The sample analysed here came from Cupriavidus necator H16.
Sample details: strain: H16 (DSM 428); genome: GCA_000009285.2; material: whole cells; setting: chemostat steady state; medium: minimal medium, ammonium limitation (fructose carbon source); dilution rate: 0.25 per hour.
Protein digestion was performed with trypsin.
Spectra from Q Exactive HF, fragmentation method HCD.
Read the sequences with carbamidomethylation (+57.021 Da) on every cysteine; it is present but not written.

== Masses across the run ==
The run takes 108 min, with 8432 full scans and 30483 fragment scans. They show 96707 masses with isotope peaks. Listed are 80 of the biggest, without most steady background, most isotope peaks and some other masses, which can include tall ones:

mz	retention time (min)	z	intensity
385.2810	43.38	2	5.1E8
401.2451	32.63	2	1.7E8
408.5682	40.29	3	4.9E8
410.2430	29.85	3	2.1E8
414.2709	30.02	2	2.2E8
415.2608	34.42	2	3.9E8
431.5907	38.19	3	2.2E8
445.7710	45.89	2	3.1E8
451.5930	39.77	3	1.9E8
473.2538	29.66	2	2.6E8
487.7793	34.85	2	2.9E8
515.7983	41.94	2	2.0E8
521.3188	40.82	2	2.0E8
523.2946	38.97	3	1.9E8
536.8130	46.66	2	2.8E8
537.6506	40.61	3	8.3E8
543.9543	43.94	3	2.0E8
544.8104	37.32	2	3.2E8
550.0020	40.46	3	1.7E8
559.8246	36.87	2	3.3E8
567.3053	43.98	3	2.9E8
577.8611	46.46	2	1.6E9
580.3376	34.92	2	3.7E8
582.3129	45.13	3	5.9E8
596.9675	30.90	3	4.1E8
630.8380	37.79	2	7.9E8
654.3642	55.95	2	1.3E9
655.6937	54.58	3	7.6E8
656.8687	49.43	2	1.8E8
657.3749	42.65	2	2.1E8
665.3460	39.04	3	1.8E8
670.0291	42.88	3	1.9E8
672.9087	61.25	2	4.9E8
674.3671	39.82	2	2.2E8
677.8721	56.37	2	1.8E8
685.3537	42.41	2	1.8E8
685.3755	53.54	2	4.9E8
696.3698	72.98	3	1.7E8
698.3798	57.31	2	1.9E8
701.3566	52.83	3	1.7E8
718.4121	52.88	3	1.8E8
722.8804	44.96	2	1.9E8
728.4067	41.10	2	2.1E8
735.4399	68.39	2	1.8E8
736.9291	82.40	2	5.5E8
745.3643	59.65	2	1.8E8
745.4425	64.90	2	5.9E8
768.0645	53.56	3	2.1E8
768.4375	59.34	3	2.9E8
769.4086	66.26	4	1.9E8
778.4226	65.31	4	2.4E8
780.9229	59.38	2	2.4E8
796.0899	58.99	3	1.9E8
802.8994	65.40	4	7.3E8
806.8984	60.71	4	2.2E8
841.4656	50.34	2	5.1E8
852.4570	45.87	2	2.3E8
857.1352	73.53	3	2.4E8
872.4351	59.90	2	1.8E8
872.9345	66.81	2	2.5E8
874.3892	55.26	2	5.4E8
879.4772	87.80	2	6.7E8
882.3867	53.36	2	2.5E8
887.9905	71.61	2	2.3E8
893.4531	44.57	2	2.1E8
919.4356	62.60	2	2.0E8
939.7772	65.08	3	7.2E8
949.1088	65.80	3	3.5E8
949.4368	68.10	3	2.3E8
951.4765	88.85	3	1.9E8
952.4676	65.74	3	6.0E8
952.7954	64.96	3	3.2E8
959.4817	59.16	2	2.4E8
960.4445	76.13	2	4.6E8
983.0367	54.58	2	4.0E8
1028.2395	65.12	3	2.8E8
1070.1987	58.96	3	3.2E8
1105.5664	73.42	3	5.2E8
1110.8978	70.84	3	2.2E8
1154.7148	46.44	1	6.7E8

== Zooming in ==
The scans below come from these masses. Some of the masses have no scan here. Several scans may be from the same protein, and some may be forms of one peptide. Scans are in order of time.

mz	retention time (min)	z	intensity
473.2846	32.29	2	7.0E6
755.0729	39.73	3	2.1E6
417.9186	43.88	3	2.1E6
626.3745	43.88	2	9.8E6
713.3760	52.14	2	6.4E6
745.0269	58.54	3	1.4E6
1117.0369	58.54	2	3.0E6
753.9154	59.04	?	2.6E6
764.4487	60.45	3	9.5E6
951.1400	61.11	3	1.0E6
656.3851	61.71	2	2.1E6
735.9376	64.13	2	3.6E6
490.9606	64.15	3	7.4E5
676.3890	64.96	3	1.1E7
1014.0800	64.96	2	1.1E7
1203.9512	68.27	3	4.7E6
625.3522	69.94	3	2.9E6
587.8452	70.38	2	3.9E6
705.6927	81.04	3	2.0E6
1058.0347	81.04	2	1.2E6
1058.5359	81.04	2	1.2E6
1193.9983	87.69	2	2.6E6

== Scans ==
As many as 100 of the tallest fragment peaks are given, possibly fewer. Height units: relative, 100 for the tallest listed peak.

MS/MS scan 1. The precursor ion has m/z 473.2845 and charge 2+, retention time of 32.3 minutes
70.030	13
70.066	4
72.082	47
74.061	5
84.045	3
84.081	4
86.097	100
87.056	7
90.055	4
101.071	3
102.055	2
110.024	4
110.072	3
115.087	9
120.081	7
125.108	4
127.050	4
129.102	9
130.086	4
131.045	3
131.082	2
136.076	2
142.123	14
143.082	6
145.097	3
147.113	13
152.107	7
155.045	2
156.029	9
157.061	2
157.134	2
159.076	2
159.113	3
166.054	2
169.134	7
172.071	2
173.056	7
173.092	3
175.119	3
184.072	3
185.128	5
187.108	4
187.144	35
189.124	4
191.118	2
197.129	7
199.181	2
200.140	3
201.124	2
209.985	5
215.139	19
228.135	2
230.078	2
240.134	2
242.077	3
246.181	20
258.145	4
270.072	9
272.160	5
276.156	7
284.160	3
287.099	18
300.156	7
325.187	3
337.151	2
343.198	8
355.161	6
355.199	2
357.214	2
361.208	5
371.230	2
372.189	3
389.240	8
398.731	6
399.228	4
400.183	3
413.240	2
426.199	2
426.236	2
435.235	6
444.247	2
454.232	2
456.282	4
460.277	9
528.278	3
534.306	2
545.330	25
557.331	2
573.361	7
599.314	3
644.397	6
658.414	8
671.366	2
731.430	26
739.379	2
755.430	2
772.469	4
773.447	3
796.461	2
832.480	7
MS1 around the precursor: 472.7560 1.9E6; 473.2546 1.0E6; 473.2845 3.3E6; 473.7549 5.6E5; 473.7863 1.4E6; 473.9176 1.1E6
Matched peaks: 74.061 T immonium, 84.045 E-H2O immonium, 84.081 K-NH3 immonium, 86.097 L/I immonium, 102.055 E immonium, 129.102 y1-H2O, 130.086 y1-NH3, 147.113 y1, 187.144 a2, 197.129 b2-H2O, 215.139 b2, 258.145 y2-H2O, 272.160 int(SAL), 276.156 y2, 284.160 b3-H2O, 343.198 int(SALA), 355.199 b4-H2O, 357.214 y7-H2O 2+, 371.230 y3-H2O, 389.240 y3, 460.277 y4, 557.331 b6, 573.361 y5, 644.397 y6, 731.430 y7, 832.480 y8
Possible sequences: {"LTSALALEK": "high"}
Protein: Lipoprotein (H16_B2232, Q0JZ10)

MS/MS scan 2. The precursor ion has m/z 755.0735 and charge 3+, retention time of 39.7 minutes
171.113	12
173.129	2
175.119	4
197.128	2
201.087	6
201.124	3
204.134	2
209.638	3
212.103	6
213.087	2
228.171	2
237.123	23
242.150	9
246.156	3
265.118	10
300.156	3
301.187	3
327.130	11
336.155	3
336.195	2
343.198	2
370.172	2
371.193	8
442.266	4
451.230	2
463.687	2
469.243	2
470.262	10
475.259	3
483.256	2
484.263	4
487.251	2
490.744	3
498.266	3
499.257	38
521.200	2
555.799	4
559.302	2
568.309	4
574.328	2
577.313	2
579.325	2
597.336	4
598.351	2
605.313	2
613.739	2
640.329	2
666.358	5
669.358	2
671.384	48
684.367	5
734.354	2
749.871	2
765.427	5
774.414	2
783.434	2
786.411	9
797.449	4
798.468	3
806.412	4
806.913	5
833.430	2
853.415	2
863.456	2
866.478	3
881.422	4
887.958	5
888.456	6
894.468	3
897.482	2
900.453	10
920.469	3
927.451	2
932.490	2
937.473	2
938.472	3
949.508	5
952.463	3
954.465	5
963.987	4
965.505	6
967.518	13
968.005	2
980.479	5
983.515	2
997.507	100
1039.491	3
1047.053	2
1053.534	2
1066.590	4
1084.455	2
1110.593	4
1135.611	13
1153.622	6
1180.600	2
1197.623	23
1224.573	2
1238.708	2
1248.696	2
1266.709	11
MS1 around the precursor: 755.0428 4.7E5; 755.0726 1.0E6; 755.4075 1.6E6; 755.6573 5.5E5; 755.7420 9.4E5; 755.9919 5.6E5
Matched peaks: 171.113 b2, 173.129 int(TV-CO), 175.119 y1, 201.087 int(AE), 201.124 int(TV), 212.103 int(PN), 213.087 int(DP), 228.171 int(VK), 242.150 b3, 246.156 y2, 300.156 int(AEV), 327.130 int(PND), 336.195 y6 2+, 343.198 a4, 370.172 int(PGNT), 371.193 b4, 442.266 a5, 469.243 int(PGNTV), 470.262 b5, 475.259 b10-H2O 2+, 484.263 b10 2+, 490.744 y9-NH3 2+, 499.257 y9 2+, 555.799 y10 2+, 568.309 b12-H2O 2+, 574.328 y5, 577.313 b12 2+, 598.351 b6, 671.384 y6, 786.411 y7, 833.430 y16 2+, 866.478 b9, 897.482 y17 2+, 900.453 y8, 949.508 b10-H2O, 967.518 b10, 980.479 y9-NH3, 997.507 y9, 1047.053 y20 2+, 1066.590 b11, 1110.593 y10, 1135.611 b12-H2O, 1153.622 b12, 1180.600 y11-NH3, 1197.623 y11, 1238.708 a13, 1248.696 b13-H2O, 1266.709 b13
Possible sequences: {"GLAEVKPGNTVSLPNDPTNLAR": "high"}
Protein: Lipoprotein (H16_B2232, Q0JZ10)

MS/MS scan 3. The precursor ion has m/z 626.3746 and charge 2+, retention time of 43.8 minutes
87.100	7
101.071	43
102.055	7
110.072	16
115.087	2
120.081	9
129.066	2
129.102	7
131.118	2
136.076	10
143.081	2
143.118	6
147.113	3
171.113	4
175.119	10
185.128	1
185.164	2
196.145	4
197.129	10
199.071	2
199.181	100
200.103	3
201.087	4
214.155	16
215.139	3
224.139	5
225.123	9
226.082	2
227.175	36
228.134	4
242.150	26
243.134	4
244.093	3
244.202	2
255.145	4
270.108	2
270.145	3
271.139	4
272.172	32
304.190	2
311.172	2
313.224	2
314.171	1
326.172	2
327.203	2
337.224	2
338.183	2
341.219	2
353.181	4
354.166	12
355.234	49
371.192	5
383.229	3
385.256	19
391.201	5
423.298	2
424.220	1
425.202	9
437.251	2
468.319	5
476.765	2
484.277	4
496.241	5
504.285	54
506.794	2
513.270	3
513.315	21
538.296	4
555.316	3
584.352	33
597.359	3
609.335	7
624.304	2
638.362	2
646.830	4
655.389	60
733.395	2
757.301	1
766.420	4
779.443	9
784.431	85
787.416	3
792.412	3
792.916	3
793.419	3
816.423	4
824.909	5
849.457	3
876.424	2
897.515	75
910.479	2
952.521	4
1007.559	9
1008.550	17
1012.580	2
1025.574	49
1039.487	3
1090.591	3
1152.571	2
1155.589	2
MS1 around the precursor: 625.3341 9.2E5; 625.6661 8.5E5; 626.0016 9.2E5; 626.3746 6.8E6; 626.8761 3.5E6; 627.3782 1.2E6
Matched peaks: 101.071 Q immonium, 102.055 E immonium, 115.087 int(AA-CO), 143.081 int(AA), 175.119 y1, 199.181 a2, 200.103 int(AQ), 201.087 int(EA), 214.155 int(IQ-CO), 215.139 int(LE-CO), 225.123 int(LE-H2O), 227.175 b2, 242.150 int(IQ), 243.134 int(LE), 255.145 y2-NH3, 271.139 int(AAQ), 272.172 y2, 314.171 int(LEA), 337.224 b3-H2O, 353.181 int(QLE-H2O), 355.234 b3, 371.192 int(QLE), 385.256 y3, 468.319 b4, 484.277 int(IQLE), 504.285 y9-H2O 2+, 513.315 y4, 584.352 y5, 597.359 b5, 638.362 y6-NH3, 655.389 y6, 766.420 y7-H2O, 784.431 y7, 897.515 y8, 1007.559 y9-H2O, 1008.550 y9-NH3, 1025.574 y9
Possible sequences: {"LIQLEAAQLPR": "high"}
Protein: Lipoprotein (H16_B2232, Q0JZ10)
Probable second peptide in the scan: ILLNEHM[+15.9949]DIGLATVYR [z=3] - 338.183 y2, 437.251 y3, 538.296 y4, 609.335 y5, 779.443 y7, 1152.571 b10

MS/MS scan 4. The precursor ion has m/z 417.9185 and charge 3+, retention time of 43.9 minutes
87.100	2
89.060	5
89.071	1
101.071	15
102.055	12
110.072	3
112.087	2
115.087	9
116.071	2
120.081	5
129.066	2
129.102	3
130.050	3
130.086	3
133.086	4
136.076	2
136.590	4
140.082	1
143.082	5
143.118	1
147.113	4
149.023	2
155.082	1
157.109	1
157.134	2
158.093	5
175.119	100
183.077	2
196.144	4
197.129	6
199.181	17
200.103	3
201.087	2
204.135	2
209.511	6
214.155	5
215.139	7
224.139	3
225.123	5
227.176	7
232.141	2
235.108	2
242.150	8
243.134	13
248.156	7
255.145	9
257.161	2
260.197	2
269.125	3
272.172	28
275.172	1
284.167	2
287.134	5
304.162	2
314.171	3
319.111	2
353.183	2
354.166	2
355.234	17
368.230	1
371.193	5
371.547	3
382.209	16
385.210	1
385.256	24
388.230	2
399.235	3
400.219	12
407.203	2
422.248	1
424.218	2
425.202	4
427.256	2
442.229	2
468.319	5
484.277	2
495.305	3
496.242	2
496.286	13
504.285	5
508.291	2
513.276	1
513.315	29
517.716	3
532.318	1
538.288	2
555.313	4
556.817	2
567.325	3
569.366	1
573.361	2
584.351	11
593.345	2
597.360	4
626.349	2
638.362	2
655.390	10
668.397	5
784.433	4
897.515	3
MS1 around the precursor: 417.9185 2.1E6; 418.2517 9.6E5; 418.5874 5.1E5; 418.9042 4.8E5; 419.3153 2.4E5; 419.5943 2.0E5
Same neutral mass as scan 3, at another charge and at about the same time. Recurring here: that scan's y1, y2, y3, y4, y5, y6, y7 and y8.
Matched peaks: 101.071 Q immonium, 102.055 E immonium, 112.087 R-NH3 immonium, 115.087 int(AA-CO), 136.590 y2 2+, 143.082 int(AA), 157.109 y1-H2O, 158.093 y1-NH3, 175.119 y1, 183.077 int(EA-H2O), 199.181 a2, 200.103 int(AQ), 201.087 int(EA), 214.155 int(IQ-CO), 215.139 int(LE-CO), 225.123 int(LE-H2O), 227.176 b2, 242.150 int(IQ), 243.134 int(LE), 255.145 y2-NH3, 257.161 y4 2+, 272.172 y2, 284.167 y5-NH3 2+, 314.171 int(LEA), 353.183 int(QLE-H2O), 355.234 b3, 368.230 y3-NH3, 371.193 int(QLE), 385.210 int(LEAA), 385.256 y3, 442.229 int(QLEA), 468.319 b4, 484.277 int(IQLE), 495.305 y4-H2O, 496.286 y4-NH3, 504.285 y9-H2O 2+, 513.315 y4, 567.325 y5-NH3, 569.366 a5, 584.351 y5, 597.360 b5, 638.362 y6-NH3, 655.390 y6, 668.397 b6, 784.433 y7, 897.515 y8
Possible sequences: {"LIQLEAAQLPR": "high"}
Protein: Lipoprotein (H16_B2232, Q0JZ10)

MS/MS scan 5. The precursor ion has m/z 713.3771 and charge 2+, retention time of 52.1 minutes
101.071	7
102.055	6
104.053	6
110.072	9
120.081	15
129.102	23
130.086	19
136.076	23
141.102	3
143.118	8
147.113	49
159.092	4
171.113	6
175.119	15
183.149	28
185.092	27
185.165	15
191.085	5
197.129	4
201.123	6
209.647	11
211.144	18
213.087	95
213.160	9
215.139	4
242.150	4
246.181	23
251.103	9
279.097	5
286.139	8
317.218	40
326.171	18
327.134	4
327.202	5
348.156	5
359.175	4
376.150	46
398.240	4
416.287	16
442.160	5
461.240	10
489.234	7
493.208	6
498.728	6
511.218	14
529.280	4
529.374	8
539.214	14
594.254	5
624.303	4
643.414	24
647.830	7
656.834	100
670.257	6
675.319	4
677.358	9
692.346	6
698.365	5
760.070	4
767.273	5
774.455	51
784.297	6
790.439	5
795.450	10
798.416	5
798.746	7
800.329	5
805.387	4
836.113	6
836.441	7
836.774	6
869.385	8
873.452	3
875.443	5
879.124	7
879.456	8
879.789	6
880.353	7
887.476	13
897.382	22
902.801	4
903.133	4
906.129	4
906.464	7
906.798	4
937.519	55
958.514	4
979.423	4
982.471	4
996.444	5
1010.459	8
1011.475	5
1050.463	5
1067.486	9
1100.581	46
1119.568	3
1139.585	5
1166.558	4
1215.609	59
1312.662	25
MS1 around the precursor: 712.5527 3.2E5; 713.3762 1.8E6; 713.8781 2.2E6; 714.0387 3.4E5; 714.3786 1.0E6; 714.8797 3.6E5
Matched peaks: 104.053 M immonium, 129.102 y1-H2O, 130.086 y1-NH3, 136.076 Y immonium, 143.118 int(VA-CO), 147.113 y1, 171.113 int(VA), 183.149 a2, 185.092 int(PD-CO), 185.165 int(LV-CO), 211.144 b2, 213.087 int(PD), 213.160 int(LV), 246.181 y2, 251.103 int(DY-CO), 279.097 int(DY), 317.218 y3, 326.171 b3, 327.134 int(YY), 327.202 int(NLV), 359.175 int(MNL), 376.150 int(PDY), 398.240 int(NLVA), 416.287 y4, 442.160 int(DYY), 461.240 a4, 489.234 b4, 529.374 y5, 539.214 int(PDYY), 643.414 y6, 647.830 y11-H2O 2+, 656.834 y11 2+, 670.257 int(PDYYM), 774.455 y7, 784.297 int(PDYYMN), 869.385 a7, 880.353 b7-NH3, 897.382 b7, 937.519 y8, 982.471 a8, 1010.459 b8, 1100.581 y9, 1215.609 y10, 1312.662 y11
Possible sequences: {"IPDYYMNLVAVK": "high"}
Protein: Lipoprotein (H16_B2232, Q0JZ10)

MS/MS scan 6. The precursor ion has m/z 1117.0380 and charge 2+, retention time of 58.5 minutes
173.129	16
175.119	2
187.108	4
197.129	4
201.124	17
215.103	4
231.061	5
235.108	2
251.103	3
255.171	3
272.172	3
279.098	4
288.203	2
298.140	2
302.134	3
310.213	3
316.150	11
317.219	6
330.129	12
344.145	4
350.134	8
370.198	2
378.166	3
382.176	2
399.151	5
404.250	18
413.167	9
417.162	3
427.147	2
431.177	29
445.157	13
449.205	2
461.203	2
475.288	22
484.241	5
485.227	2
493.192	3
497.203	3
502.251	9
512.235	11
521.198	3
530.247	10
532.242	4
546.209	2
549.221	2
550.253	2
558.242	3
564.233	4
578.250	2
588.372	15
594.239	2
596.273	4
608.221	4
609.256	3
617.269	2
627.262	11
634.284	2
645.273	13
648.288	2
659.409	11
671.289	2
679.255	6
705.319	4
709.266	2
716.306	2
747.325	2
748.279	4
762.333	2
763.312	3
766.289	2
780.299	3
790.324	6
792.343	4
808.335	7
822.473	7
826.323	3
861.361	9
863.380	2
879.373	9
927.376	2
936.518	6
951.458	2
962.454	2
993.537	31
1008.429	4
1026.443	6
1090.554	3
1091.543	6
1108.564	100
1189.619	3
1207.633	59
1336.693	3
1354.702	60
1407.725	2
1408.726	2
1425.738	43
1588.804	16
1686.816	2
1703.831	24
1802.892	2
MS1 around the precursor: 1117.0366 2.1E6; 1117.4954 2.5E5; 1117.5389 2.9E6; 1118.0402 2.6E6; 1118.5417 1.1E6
Matched peaks: 173.129 a2, 187.108 int(DV-CO), 201.124 b2, 215.103 int(DV), 231.061 int(DD), 235.108 int(YA), 251.103 int(DY-CO), 279.098 int(DY), 298.140 b3-H2O, 316.150 b3, 317.219 y3, 330.129 int(DDV), 344.145 int(LDD), 350.134 int(DYA), 378.166 int(VDY), 382.176 int(YAF), 404.250 y4, 413.167 b4-H2O, 431.177 b4, 445.157 int(DDVD), 449.205 int(VDYA), 475.288 y5, 493.192 int(DVDY), 497.203 int(DYAF), 502.251 a5, 512.235 b5-H2O, 530.247 b5, 588.372 y6, 627.262 b6-H2O, 645.273 b6, 659.409 y7, 790.324 b7-H2O, 808.335 b7, 822.473 y8, 861.361 b8-H2O, 879.373 b8, 936.518 y9, 993.537 y10, 1008.429 b9-H2O, 1026.443 b9, 1090.554 y11-H2O, 1091.543 y11-NH3, 1108.564 y11, 1189.619 y12-H2O, 1207.633 y12, 1336.693 y13-H2O, 1354.702 y13, 1407.725 y14-H2O, 1408.726 y14-H2O 13C, 1425.738 y14, 1588.804 y15, 1686.816 y16-NH3, 1703.831 y16, 1802.892 y17
Possible sequences: {"SLDDVDYAFVN[+0.9840]GNYALASGLK": "high"}
Protein: Lipoprotein (H16_B2232, Q0JZ10)

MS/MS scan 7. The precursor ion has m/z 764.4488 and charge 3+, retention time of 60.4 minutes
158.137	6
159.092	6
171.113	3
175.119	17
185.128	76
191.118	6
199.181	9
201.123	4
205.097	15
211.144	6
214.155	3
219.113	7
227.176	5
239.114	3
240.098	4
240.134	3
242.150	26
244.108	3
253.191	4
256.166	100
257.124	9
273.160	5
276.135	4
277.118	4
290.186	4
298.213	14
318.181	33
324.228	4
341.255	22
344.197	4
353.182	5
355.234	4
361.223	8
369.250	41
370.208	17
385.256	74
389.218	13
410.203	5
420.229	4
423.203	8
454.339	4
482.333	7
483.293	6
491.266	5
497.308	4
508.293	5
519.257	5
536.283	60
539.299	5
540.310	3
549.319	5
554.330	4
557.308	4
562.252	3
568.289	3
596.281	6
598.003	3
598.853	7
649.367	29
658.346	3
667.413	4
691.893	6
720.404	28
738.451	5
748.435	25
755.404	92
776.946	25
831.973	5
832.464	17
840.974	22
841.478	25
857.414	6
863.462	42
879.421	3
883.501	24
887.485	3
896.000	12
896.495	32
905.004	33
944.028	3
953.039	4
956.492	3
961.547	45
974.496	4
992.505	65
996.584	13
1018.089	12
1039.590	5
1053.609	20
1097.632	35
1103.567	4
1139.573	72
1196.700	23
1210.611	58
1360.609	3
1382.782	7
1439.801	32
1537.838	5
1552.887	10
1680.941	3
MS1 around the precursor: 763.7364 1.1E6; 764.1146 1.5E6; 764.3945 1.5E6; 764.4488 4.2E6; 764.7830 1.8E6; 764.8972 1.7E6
Matched peaks: 159.092 W immonium, 171.113 int(IG), 175.119 y1, 185.128 b2, 199.181 int(IL-CO), 201.123 int(VT), 211.144 int(PI), 214.155 int(LQ-CO), 227.176 int(IL), 242.150 int(LQ), 244.108 int(GW), 256.166 b3, 257.124 int(QQ), 298.213 int(IAI), 341.255 a4, 355.234 int(ILQ), 369.250 b4, 370.208 int(LQQ), 385.256 y3, 454.339 a5, 482.333 b5, 483.293 int(ILQQ), 540.310 y10-H2O 2+, 549.319 y10 2+, 598.853 y11 2+, 658.346 y6, 691.893 y12 2+, 720.404 y13 2+, 738.451 b7, 755.404 y7, 776.946 y14 2+, 831.973 y15-H2O 2+, 832.464 y15-NH3 2+, 840.974 y15 2+, 841.478 y15 2+ 13C, 883.501 y8, 896.000 y16-H2O 2+, 896.495 y16-NH3 2+, 905.004 y16 2+, 953.039 y17-NH3 2+, 961.547 y17 2+, 996.584 y9, 1018.089 y18 2+, 1053.609 y19 2+, 1097.632 y10, 1196.700 y11, 1382.782 y12, 1439.801 y13, 1552.887 y14, 1680.941 y15
Possible sequences: {"AIAILQQIGWVTLKPGTDPIR isolated at M+1": "high"}
Protein: Lipoprotein (H16_B2232, Q0JZ10)

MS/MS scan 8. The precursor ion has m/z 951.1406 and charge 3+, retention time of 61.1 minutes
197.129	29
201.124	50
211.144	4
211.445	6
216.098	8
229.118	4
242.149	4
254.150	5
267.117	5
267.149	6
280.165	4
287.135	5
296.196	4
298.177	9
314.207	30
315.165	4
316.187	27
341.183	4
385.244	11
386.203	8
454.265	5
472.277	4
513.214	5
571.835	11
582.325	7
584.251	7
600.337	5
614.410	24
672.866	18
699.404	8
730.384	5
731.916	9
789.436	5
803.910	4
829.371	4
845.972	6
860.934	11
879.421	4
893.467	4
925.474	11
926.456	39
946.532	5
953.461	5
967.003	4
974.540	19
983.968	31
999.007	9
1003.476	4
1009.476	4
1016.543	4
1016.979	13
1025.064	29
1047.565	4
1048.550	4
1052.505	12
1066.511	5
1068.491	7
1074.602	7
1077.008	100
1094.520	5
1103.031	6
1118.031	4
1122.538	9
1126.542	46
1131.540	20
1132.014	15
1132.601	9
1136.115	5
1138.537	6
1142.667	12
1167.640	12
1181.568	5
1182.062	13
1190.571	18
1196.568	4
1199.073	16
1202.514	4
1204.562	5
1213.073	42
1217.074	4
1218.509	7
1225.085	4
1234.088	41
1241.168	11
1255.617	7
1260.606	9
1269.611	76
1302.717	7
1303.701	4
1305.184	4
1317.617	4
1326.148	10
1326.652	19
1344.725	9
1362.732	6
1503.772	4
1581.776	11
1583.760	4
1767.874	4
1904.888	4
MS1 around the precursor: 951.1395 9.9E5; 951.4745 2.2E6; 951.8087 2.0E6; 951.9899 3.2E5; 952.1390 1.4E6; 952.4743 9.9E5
Matched peaks: 201.124 b2, 216.098 int(SQ), 229.118 int(ID), 287.135 int(ASQ), 296.196 b3-H2O, 314.207 b3, 315.165 int(SQV), 385.244 b4, 386.203 int(ASQV), 454.265 b5-H2O, 472.277 b5, 571.835 y10 2+, 582.325 b6-H2O, 600.337 b6, 614.410 y5, 672.866 y12 2+, 699.404 b7, 730.384 y13 2+, 803.910 y14 2+, 860.934 y15 2+, 926.456 y16 2+, 983.968 y17 2+, 1068.491 y18-NH3 2+, 1077.008 y18 2+, 1118.031 y19-NH3 2+, 1126.542 y19 2+, 1142.667 y10, 1181.568 y20-H2O 2+, 1182.062 y20-NH3 2+, 1190.571 y20 2+, 1225.085 y21-H2O 2+, 1234.088 y21 2+, 1260.606 y22-H2O 2+, 1269.611 y22 2+, 1326.148 y23 2+, 1326.652 y23 2+ 13C, 1344.725 y12
Possible sequences: {"SLIASQVWDMNFDSDSNVIDVAIRR": "high"}
Protein: Response regulator (copR, Q0JZ56)

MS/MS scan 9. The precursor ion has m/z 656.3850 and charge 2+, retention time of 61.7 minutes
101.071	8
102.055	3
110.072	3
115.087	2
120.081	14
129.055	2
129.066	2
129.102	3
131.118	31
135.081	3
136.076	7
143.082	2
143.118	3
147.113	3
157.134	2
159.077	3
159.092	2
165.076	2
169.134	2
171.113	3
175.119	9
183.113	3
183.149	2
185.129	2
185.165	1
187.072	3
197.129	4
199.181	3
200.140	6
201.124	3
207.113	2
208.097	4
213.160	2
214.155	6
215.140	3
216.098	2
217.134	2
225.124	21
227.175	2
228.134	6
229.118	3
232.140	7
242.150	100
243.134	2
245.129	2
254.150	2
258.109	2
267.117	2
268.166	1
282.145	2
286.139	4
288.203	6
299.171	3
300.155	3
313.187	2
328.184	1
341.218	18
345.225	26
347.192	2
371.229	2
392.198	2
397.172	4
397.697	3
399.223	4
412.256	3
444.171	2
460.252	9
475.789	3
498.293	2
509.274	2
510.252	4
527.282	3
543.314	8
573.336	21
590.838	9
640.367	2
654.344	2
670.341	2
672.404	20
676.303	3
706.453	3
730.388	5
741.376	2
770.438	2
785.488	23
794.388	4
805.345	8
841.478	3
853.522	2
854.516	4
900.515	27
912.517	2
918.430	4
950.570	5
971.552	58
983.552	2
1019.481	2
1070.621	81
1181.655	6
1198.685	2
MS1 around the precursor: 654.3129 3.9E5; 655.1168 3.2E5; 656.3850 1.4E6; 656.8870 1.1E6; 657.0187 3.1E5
Matched peaks: 101.071 Q immonium, 143.118 int(VA-CO), 159.077 int(AD-CO), 171.113 int(VA), 175.119 y1, 185.165 int(LV-CO), 187.072 int(AD), 200.140 int(QV-CO), 201.124 int(DL-CO), 213.160 int(LV), 214.155 a2, 225.124 b2-NH3, 228.134 int(QV), 229.118 int(DL), 232.140 y2, 242.150 b2, 286.139 int(VAD), 299.171 int(QVA), 300.155 int(ADL), 328.184 int(DLV), 341.218 b3, 345.225 y3, 399.223 int(VADL), 412.256 b4, 460.252 y4, 509.274 b5-H2O, 510.252 b5-NH3, 527.282 b5, 573.336 y5, 590.838 y11-H2O 2+, 640.367 b6, 672.404 y6, 785.488 y7, 900.515 y8, 971.552 y9, 1070.621 y10, 1181.655 y11-NH3, 1198.685 y11
Possible sequences: {"IQVADLVLDLGR": "high"}
Protein: Response regulator (copR, Q0JZ56)

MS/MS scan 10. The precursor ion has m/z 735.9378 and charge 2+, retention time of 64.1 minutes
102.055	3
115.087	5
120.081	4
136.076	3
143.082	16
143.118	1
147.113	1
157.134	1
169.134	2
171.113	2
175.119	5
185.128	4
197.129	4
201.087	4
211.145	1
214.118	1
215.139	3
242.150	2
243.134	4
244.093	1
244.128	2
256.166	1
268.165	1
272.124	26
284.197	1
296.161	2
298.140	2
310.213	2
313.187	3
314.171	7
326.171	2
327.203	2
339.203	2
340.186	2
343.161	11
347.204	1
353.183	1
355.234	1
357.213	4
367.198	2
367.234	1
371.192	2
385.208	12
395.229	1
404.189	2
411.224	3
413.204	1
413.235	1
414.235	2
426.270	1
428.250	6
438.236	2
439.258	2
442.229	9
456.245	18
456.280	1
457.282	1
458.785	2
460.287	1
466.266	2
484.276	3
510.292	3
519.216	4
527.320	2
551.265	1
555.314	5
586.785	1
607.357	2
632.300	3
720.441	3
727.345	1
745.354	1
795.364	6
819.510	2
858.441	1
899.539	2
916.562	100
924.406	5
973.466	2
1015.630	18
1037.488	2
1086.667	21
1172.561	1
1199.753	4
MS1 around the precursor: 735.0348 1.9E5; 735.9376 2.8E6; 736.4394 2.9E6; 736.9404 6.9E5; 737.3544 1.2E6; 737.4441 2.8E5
Matched peaks: 102.055 E immonium, 115.087 a2, 120.081 F immonium, 143.082 b2, 143.118 int(AV-CO), 157.134 int(IA-CO), 169.134 int(VP-CO), 171.113 int(AV), 175.119 y1, 185.128 int(IA), 197.129 int(VP), 201.087 int(AE), 215.139 int(LT), 243.134 int(EI), 244.128 a3, 268.165 int(AVP), 272.124 b3, 284.197 int(IAV), 296.161 int(AEI-H2O), 310.213 int(PVL), 314.171 int(AEI), 347.204 y3, 357.213 a4, 367.198 b4-H2O, 367.234 int(AVPV), 385.208 b4, 428.250 a5, 438.236 b5-H2O, 456.245 b5, 457.282 int(PVLF), 458.785 y8 2+, 460.287 y4, 527.320 a6, 555.314 b6, 607.357 y5, 720.441 y6, 819.510 y7, 899.539 y8-NH3, 916.562 y8, 1015.630 y9, 1086.667 y10, 1199.753 y11
Possible sequences: {"AAEIAVPVLFLTAR": "high"}
Protein: Response regulator (copR, Q0JZ56)

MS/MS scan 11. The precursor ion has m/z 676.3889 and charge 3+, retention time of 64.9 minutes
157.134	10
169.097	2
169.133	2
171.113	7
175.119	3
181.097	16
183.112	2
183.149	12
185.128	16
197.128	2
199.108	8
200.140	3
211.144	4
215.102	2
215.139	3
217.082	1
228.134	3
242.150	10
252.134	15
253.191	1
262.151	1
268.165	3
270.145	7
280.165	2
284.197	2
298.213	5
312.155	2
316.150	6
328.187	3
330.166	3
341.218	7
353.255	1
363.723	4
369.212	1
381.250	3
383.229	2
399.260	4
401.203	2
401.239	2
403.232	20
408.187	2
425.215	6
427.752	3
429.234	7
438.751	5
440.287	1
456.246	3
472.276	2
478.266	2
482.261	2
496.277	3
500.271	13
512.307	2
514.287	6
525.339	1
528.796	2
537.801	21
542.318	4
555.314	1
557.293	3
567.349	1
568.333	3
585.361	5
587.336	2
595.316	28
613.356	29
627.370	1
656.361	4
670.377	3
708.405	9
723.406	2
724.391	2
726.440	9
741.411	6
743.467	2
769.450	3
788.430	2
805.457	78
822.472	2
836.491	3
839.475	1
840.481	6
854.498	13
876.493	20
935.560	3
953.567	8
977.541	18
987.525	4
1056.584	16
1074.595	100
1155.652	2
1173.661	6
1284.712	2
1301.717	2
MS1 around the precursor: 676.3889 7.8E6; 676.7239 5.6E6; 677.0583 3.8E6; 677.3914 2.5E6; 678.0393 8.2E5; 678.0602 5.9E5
Matched peaks: 157.134 a2, 169.097 int(AP), 169.133 int(VP-CO), 171.113 int(IG), 175.119 y1, 181.097 int(PT-H2O), 183.149 int(PI-CO), 185.128 b2, 197.128 int(VP), 199.108 int(PT), 200.140 int(QV-CO), 211.144 int(PI), 215.102 int(DV), 215.139 int(LT), 217.082 int(TD), 228.134 int(QV), 242.150 int(IQ), 252.134 int(PTA-H2O), 262.151 y2, 268.165 int(PIG), 270.145 int(PTA), 284.197 int(IGI), 298.213 b3, 312.155 int(LTD-H2O), 316.150 int(TDV), 328.187 int(DVI), 330.166 int(LTD), 341.218 int(VIQ), 369.212 int(VPTA), 381.250 b4-H2O, 383.229 int(TAPI), 399.260 b4, 401.203 int(ALTD), 403.232 y7 2+, 408.187 y3-NH3, 425.215 y3, 429.234 int(LTDV), 438.751 y8 2+, 440.287 int(VIQV), 456.246 int(DVIQ), 496.277 b5-H2O, 514.287 b5, 528.796 y10-H2O 2+, 537.801 y10 2+, 585.361 a6, 587.336 y11 2+, 595.316 y5, 613.356 b6, 708.405 y6, 726.440 b7, 788.430 y7-NH3, 805.457 y7, 836.491 b8-H2O, 854.498 b8, 876.493 y8, 935.560 b9-H2O, 953.567 b9, 977.541 y9, 1056.584 y10-H2O, 1074.595 y10, 1155.652 y11-H2O, 1173.661 y11, 1301.717 y12
Possible sequences: {"LALTDVIQVPTAPIGIYSR": "high"}
Protein: Lipoprotein (H16_B2232, Q0JZ10)

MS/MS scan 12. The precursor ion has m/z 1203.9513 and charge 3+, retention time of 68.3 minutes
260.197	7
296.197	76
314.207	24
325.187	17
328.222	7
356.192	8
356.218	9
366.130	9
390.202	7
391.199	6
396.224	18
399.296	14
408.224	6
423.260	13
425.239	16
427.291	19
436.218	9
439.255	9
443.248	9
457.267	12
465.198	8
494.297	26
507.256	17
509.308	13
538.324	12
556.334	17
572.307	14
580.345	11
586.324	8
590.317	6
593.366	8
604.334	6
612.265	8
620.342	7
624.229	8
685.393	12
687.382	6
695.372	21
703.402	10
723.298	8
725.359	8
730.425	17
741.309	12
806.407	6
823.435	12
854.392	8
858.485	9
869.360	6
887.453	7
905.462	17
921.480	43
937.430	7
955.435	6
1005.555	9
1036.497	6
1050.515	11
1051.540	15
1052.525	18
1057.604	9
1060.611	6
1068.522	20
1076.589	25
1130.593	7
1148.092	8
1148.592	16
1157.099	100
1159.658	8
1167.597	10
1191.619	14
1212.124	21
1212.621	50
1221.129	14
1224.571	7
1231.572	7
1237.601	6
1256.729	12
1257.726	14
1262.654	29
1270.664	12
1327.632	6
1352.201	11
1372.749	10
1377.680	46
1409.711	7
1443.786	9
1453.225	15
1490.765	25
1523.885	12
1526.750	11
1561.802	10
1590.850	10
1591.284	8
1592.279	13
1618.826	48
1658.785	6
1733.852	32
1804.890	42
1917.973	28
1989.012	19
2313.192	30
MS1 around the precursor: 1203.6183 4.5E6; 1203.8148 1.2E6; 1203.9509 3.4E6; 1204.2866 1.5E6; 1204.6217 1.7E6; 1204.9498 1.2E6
Matched peaks: 260.197 y2, 296.197 b3-H2O, 314.207 b3, 325.187 int(VQP), 328.222 int(TII), 356.218 int(IIE), 366.130 int(SDY), 390.202 int(IEF), 391.199 int(YVQ), 396.224 int(PNLA), 399.296 a4, 423.260 y3, 427.291 b4, 457.267 int(TIIE), 465.198 int(SDYV), 494.297 y4, 509.308 int(PNLAL), 538.324 b5-H2O, 556.334 b5, 580.345 int(PNLALA), 593.366 y5, 685.393 b6-H2O, 703.402 b6, 730.425 y6, 858.485 y7, 887.453 b8-H2O, 905.462 b8, 1005.555 y8, 1050.515 b9-H2O, 1068.522 b9, 1076.589 y9, 1148.092 y22-H2O 2+, 1148.592 y22-NH3 2+, 1157.099 y22 2+, 1167.597 b10, 1191.619 y10, 1212.124 y23-H2O 2+, 1212.621 y23-NH3 2+, 1221.129 y23 2+, 1262.654 y11, 1270.664 y24 2+, 1352.201 y25 2+, 1377.680 y12, 1409.711 y26 2+, 1453.225 y27 2+, 1490.765 y13, 1526.750 y28 2+, 1561.802 y14, 1591.284 y29 2+, 1618.826 y15, 1733.852 y16, 1804.890 y17, 1917.973 y18, 1989.012 y19, 2313.192 y22
Possible sequences: {"VTIIEFSDYVQPNLALADGAIDAN[+0.9840]AFQHVAYLK isolated at M+2": "fairly high"}
Protein: Lipoprotein (H16_B2232, Q0JZ10)

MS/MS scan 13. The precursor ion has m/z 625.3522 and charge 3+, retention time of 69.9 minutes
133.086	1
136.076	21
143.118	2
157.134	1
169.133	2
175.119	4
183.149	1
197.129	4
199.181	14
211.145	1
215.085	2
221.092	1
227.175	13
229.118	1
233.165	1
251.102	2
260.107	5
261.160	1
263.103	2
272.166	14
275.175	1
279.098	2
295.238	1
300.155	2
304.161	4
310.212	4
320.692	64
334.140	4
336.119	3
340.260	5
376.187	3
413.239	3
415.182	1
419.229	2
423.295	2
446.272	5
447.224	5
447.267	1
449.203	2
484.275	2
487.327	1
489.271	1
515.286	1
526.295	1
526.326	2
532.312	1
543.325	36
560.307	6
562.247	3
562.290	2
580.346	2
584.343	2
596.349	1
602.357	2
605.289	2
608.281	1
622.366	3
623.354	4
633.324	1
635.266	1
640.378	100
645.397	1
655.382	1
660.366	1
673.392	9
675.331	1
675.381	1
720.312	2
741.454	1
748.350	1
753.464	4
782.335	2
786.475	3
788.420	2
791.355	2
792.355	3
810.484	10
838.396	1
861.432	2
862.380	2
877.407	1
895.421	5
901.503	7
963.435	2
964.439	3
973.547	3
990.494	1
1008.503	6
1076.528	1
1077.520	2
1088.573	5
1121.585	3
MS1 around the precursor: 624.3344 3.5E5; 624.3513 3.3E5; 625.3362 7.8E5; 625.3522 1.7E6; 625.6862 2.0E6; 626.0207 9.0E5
Matched peaks: 136.076 Y immonium, 175.119 y1, 183.149 int(LP-CO), 199.181 a2, 211.145 int(LP), 221.092 int(YG), 227.175 b2, 229.118 int(ID), 233.165 int(IF-CO), 251.102 int(DY-CO), 261.160 int(IF), 263.103 int(FD), 272.166 y5 2+, 279.098 int(DY), 300.155 int(DAI), 320.692 y6 2+, 334.140 int(FDA), 336.119 int(DYG), 340.260 b3, 376.187 int(IFD), 415.182 int(DAID), 446.272 y4, 447.224 int(IFDA), 449.203 int(IDYG), 487.327 b4, 489.271 int(LIFD), 526.295 y5-NH3, 543.325 y5, 584.343 b5-H2O, 602.357 b5, 622.366 y6-H2O, 623.354 y6-NH3, 640.378 y6, 645.397 a6, 655.382 b6-H2O, 673.392 b6, 753.464 y7, 786.475 b7, 810.484 y8, 901.503 b8, 973.547 y9, 1088.573 y10, 1121.585 b10
Possible sequences: {"LLIFDAIDYGLPPGTLR": "high"}
Protein: HyaD/HybD family hydrogenase maturation endopeptidase (hybD, A0AAF1D563)

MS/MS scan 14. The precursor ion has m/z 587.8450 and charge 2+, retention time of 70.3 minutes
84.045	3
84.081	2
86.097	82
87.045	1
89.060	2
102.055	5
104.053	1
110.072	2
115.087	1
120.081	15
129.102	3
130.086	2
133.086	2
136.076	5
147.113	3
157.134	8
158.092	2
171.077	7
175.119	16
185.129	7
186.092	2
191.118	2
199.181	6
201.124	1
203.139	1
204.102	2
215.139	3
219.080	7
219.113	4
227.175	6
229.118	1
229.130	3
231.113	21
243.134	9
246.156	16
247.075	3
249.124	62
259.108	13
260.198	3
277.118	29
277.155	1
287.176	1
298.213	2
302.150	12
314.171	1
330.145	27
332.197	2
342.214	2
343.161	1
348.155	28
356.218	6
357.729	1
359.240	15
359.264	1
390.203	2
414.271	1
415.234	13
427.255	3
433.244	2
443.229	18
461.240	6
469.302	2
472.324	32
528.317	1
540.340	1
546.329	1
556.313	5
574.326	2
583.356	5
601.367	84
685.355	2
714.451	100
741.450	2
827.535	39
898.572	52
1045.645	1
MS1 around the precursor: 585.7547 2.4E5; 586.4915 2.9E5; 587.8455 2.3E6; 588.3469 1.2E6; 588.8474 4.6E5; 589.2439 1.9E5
Matched peaks: 84.045 E-H2O immonium, 86.097 L/I immonium, 102.055 a1, 120.081 F immonium, 157.134 int(AL-CO), 158.092 y1-NH3, 175.119 y1, 185.129 int(AL), 191.118 int(FA-CO), 199.181 int(LL-CO), 215.139 int(LE-CO), 219.113 int(FA), 227.175 int(LL), 229.130 y2-NH3, 243.134 int(LE), 246.156 y2, 249.124 a2, 259.108 b2-H2O, 277.118 b2, 298.213 int(ALL), 330.145 b3-H2O, 332.197 int(FAL), 342.214 y3-NH3, 348.155 b3, 356.218 int(LLE), 357.729 y6 2+, 359.240 y3, 414.271 y7 2+, 427.255 int(ALLE), 433.244 a4, 443.229 b4-H2O, 461.240 b4, 469.302 int(LLEL), 472.324 y4, 546.329 a5, 556.313 b5-H2O, 574.326 b5, 583.356 y5-H2O, 601.367 y5, 685.355 b6-H2O, 714.451 y6, 827.535 y7, 898.572 y8, 1045.645 y9
Possible sequences: {"EFALLELLAR": "high"}
Protein: Response regulator (copR, Q0JZ56)

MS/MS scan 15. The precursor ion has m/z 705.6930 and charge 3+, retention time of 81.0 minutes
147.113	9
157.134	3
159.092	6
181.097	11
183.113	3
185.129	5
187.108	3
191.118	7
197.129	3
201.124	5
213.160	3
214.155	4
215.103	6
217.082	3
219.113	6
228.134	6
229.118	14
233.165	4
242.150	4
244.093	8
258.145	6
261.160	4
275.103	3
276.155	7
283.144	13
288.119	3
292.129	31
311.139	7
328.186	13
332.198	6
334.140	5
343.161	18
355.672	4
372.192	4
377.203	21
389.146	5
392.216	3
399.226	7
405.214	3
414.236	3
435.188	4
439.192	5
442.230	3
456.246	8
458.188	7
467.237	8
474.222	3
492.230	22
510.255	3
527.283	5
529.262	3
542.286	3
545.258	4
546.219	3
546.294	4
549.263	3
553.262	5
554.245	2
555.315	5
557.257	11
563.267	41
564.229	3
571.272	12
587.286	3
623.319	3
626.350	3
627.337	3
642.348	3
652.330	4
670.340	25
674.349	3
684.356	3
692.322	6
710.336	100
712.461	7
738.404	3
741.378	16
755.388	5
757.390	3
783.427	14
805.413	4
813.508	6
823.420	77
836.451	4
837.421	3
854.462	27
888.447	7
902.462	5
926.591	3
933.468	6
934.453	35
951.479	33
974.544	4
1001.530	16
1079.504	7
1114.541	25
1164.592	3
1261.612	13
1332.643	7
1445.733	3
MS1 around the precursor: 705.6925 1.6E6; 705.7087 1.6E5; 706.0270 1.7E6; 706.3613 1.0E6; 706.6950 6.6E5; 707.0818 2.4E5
Matched peaks: 147.113 y1, 157.134 int(LA-CO), 185.129 int(LA), 187.108 int(DV-CO), 191.118 int(AF-CO), 201.124 a2, 213.160 int(VL), 214.155 int(QL-CO), 215.103 int(DV), 217.082 int(DT), 219.113 int(AF), 228.134 int(VQ), 229.118 b2, 233.165 int(LF-CO), 242.150 int(QL), 244.093 int(QD), 258.145 y2-H2O, 261.160 int(LF), 276.155 y2, 283.144 int(FY-CO), 288.119 int(ADT), 292.129 int(YQ), 311.139 int(FY), 328.186 b3, 332.198 int(LAF), 334.140 int(FAD), 343.161 int(DVQ), 355.672 y6 2+, 377.203 y3, 399.226 int(DVLA), 405.214 int(YQL), 435.188 int(FADT), 442.230 int(VQDV), 456.246 b4, 458.188 int(DVQD), 467.237 y8-H2O 2+, 474.222 y4-H2O, 492.230 y4, 545.258 y5-H2O, 549.263 y9-NH3 2+, 553.262 b5-H2O, 554.245 b5-NH3, 563.267 y5, 571.272 b5, 642.348 a6, 652.330 b6-H2O, 670.340 b6, 692.322 y6-H2O, 710.336 y6, 783.427 b7, 805.413 y7-H2O, 823.420 y7, 836.451 b8-H2O, 854.462 b8, 933.468 y8-H2O, 934.453 y8-NH3, 951.479 y8, 1001.530 b9, 1114.541 y9, 1164.592 b10, 1261.612 y10, 1332.643 y11, 1445.733 y12
Possible sequences: {"LDVQDVLAFYQLFADTEK": "high"}
Protein: Nitrate reductase (H16_B0776, Q0K356)

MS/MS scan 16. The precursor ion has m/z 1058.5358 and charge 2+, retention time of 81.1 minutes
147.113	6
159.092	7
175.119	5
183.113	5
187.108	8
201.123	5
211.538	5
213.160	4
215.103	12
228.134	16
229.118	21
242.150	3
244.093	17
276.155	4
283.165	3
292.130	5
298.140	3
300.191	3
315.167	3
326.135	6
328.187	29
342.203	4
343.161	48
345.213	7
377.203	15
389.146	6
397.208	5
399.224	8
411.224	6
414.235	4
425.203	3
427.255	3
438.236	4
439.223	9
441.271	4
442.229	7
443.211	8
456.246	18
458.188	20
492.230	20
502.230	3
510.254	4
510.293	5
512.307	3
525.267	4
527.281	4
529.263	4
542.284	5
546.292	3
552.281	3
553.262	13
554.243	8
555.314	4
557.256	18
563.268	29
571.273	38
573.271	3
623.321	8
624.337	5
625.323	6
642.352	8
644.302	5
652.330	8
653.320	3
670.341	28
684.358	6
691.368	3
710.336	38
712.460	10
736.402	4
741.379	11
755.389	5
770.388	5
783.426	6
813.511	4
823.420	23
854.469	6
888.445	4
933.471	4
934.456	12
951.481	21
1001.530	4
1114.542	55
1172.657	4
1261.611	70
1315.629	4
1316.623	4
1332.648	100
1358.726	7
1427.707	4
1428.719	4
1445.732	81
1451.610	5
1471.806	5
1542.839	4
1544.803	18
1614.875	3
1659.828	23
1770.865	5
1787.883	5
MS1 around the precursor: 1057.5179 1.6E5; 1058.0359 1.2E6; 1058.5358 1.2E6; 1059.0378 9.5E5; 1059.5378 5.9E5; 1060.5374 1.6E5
Matched peaks: 147.113 y1, 187.108 int(DV-CO), 201.123 a2, 213.160 int(VL), 215.103 int(DV), 228.134 int(VQ), 229.118 b2, 242.150 int(QL), 244.093 int(QD), 276.155 y2, 292.130 int(YQ), 300.191 a3, 328.187 b3, 343.161 int(DVQ), 377.203 y3, 399.224 int(DVLA), 438.236 b4-H2O, 439.223 b4-NH3, 442.229 int(VQDV), 456.246 b4, 458.188 int(DVQD), 492.230 y4, 552.281 int(FYQL), 553.262 b5-H2O, 554.243 b5-NH3, 563.268 y5, 571.273 b5, 652.330 b6-H2O, 653.320 b6-NH3, 670.341 b6, 710.336 y6, 783.426 b7, 823.420 y7, 854.469 b8, 933.471 y8-H2O, 934.456 y8-NH3, 951.481 y8, 1001.530 b9, 1114.542 y9, 1261.611 y10, 1315.629 y11-NH3, 1316.623 y11-NH3 13C, 1332.648 y11, 1445.732 y12, 1544.803 y13, 1659.828 y14, 1770.865 y15-NH3, 1787.883 y15
Possible sequences: {"LDVQDVLAFYQLFADTEK isolated at M+1": "high"}
Protein: Nitrate reductase (H16_B0776, Q0K356)

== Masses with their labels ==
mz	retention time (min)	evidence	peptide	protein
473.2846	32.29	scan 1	LTSALALEK	Lipoprotein (Q0JZ10)
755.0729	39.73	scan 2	GLAEVKPGNTVSLPNDPTNLAR	Lipoprotein (Q0JZ10)
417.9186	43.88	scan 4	LIQLEAAQLPR	Lipoprotein (Q0JZ10)
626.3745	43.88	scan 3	LIQLEAAQLPR	Lipoprotein (Q0JZ10)
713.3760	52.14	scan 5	IPDYYMNLVAVK	Lipoprotein (Q0JZ10)
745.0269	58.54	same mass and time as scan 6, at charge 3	SLDDVDYAFVN[+0.9840]GNYALASGLK	Lipoprotein (Q0JZ10)
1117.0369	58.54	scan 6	SLDDVDYAFVN[+0.9840]GNYALASGLK	Lipoprotein (Q0JZ10)
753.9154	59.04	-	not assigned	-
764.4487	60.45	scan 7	AIAILQQIGWVTLKPGTDPIR isolated at M+1	Lipoprotein (Q0JZ10)
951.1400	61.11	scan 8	SLIASQVWDMNFDSDSNVIDVAIRR	copR
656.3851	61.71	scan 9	IQVADLVLDLGR	copR
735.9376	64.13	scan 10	AAEIAVPVLFLTAR	copR
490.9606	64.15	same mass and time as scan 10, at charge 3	AAEIAVPVLFLTAR	copR
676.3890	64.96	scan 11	LALTDVIQVPTAPIGIYSR	Lipoprotein (Q0JZ10)
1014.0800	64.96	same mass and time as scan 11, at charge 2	LALTDVIQVPTAPIGIYSR	Lipoprotein (Q0JZ10)
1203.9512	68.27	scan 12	VTIIEFSDYVQPNLALADGAIDAN[+0.9840]AFQHVAYLK isolated at M+2	Lipoprotein (Q0JZ10)
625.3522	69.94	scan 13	LLIFDAIDYGLPPGTLR	hybD
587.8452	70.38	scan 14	EFALLELLAR	copR
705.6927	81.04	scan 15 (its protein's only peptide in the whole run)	LDVQDVLAFYQLFADTEK	Nitrate reductase (Q0K356) (rests on one peptide)
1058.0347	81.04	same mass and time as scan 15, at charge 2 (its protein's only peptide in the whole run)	LDVQDVLAFYQLFADTEK	Nitrate reductase (Q0K356) (rests on one peptide)
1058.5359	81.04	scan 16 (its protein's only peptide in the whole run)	LDVQDVLAFYQLFADTEK isolated at M+1	Nitrate reductase (Q0K356) (rests on one peptide)
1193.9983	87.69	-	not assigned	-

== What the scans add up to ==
- Scans 1, 2, 3, 4, 5, 6, 7, 11 and 12: 8 peptides of Lipoprotein (H16_B2232, Q0JZ10). These scans cover residues 63-95, 103-121, 125-167 and 182-234 of its 273 residues.
- Scans 8, 9, 10 and 14: 4 peptides of Response regulator (copR, Q0JZ56). These scans cover residues 68-81, 128-139, 155-164 and 173-197 of its 231 residues.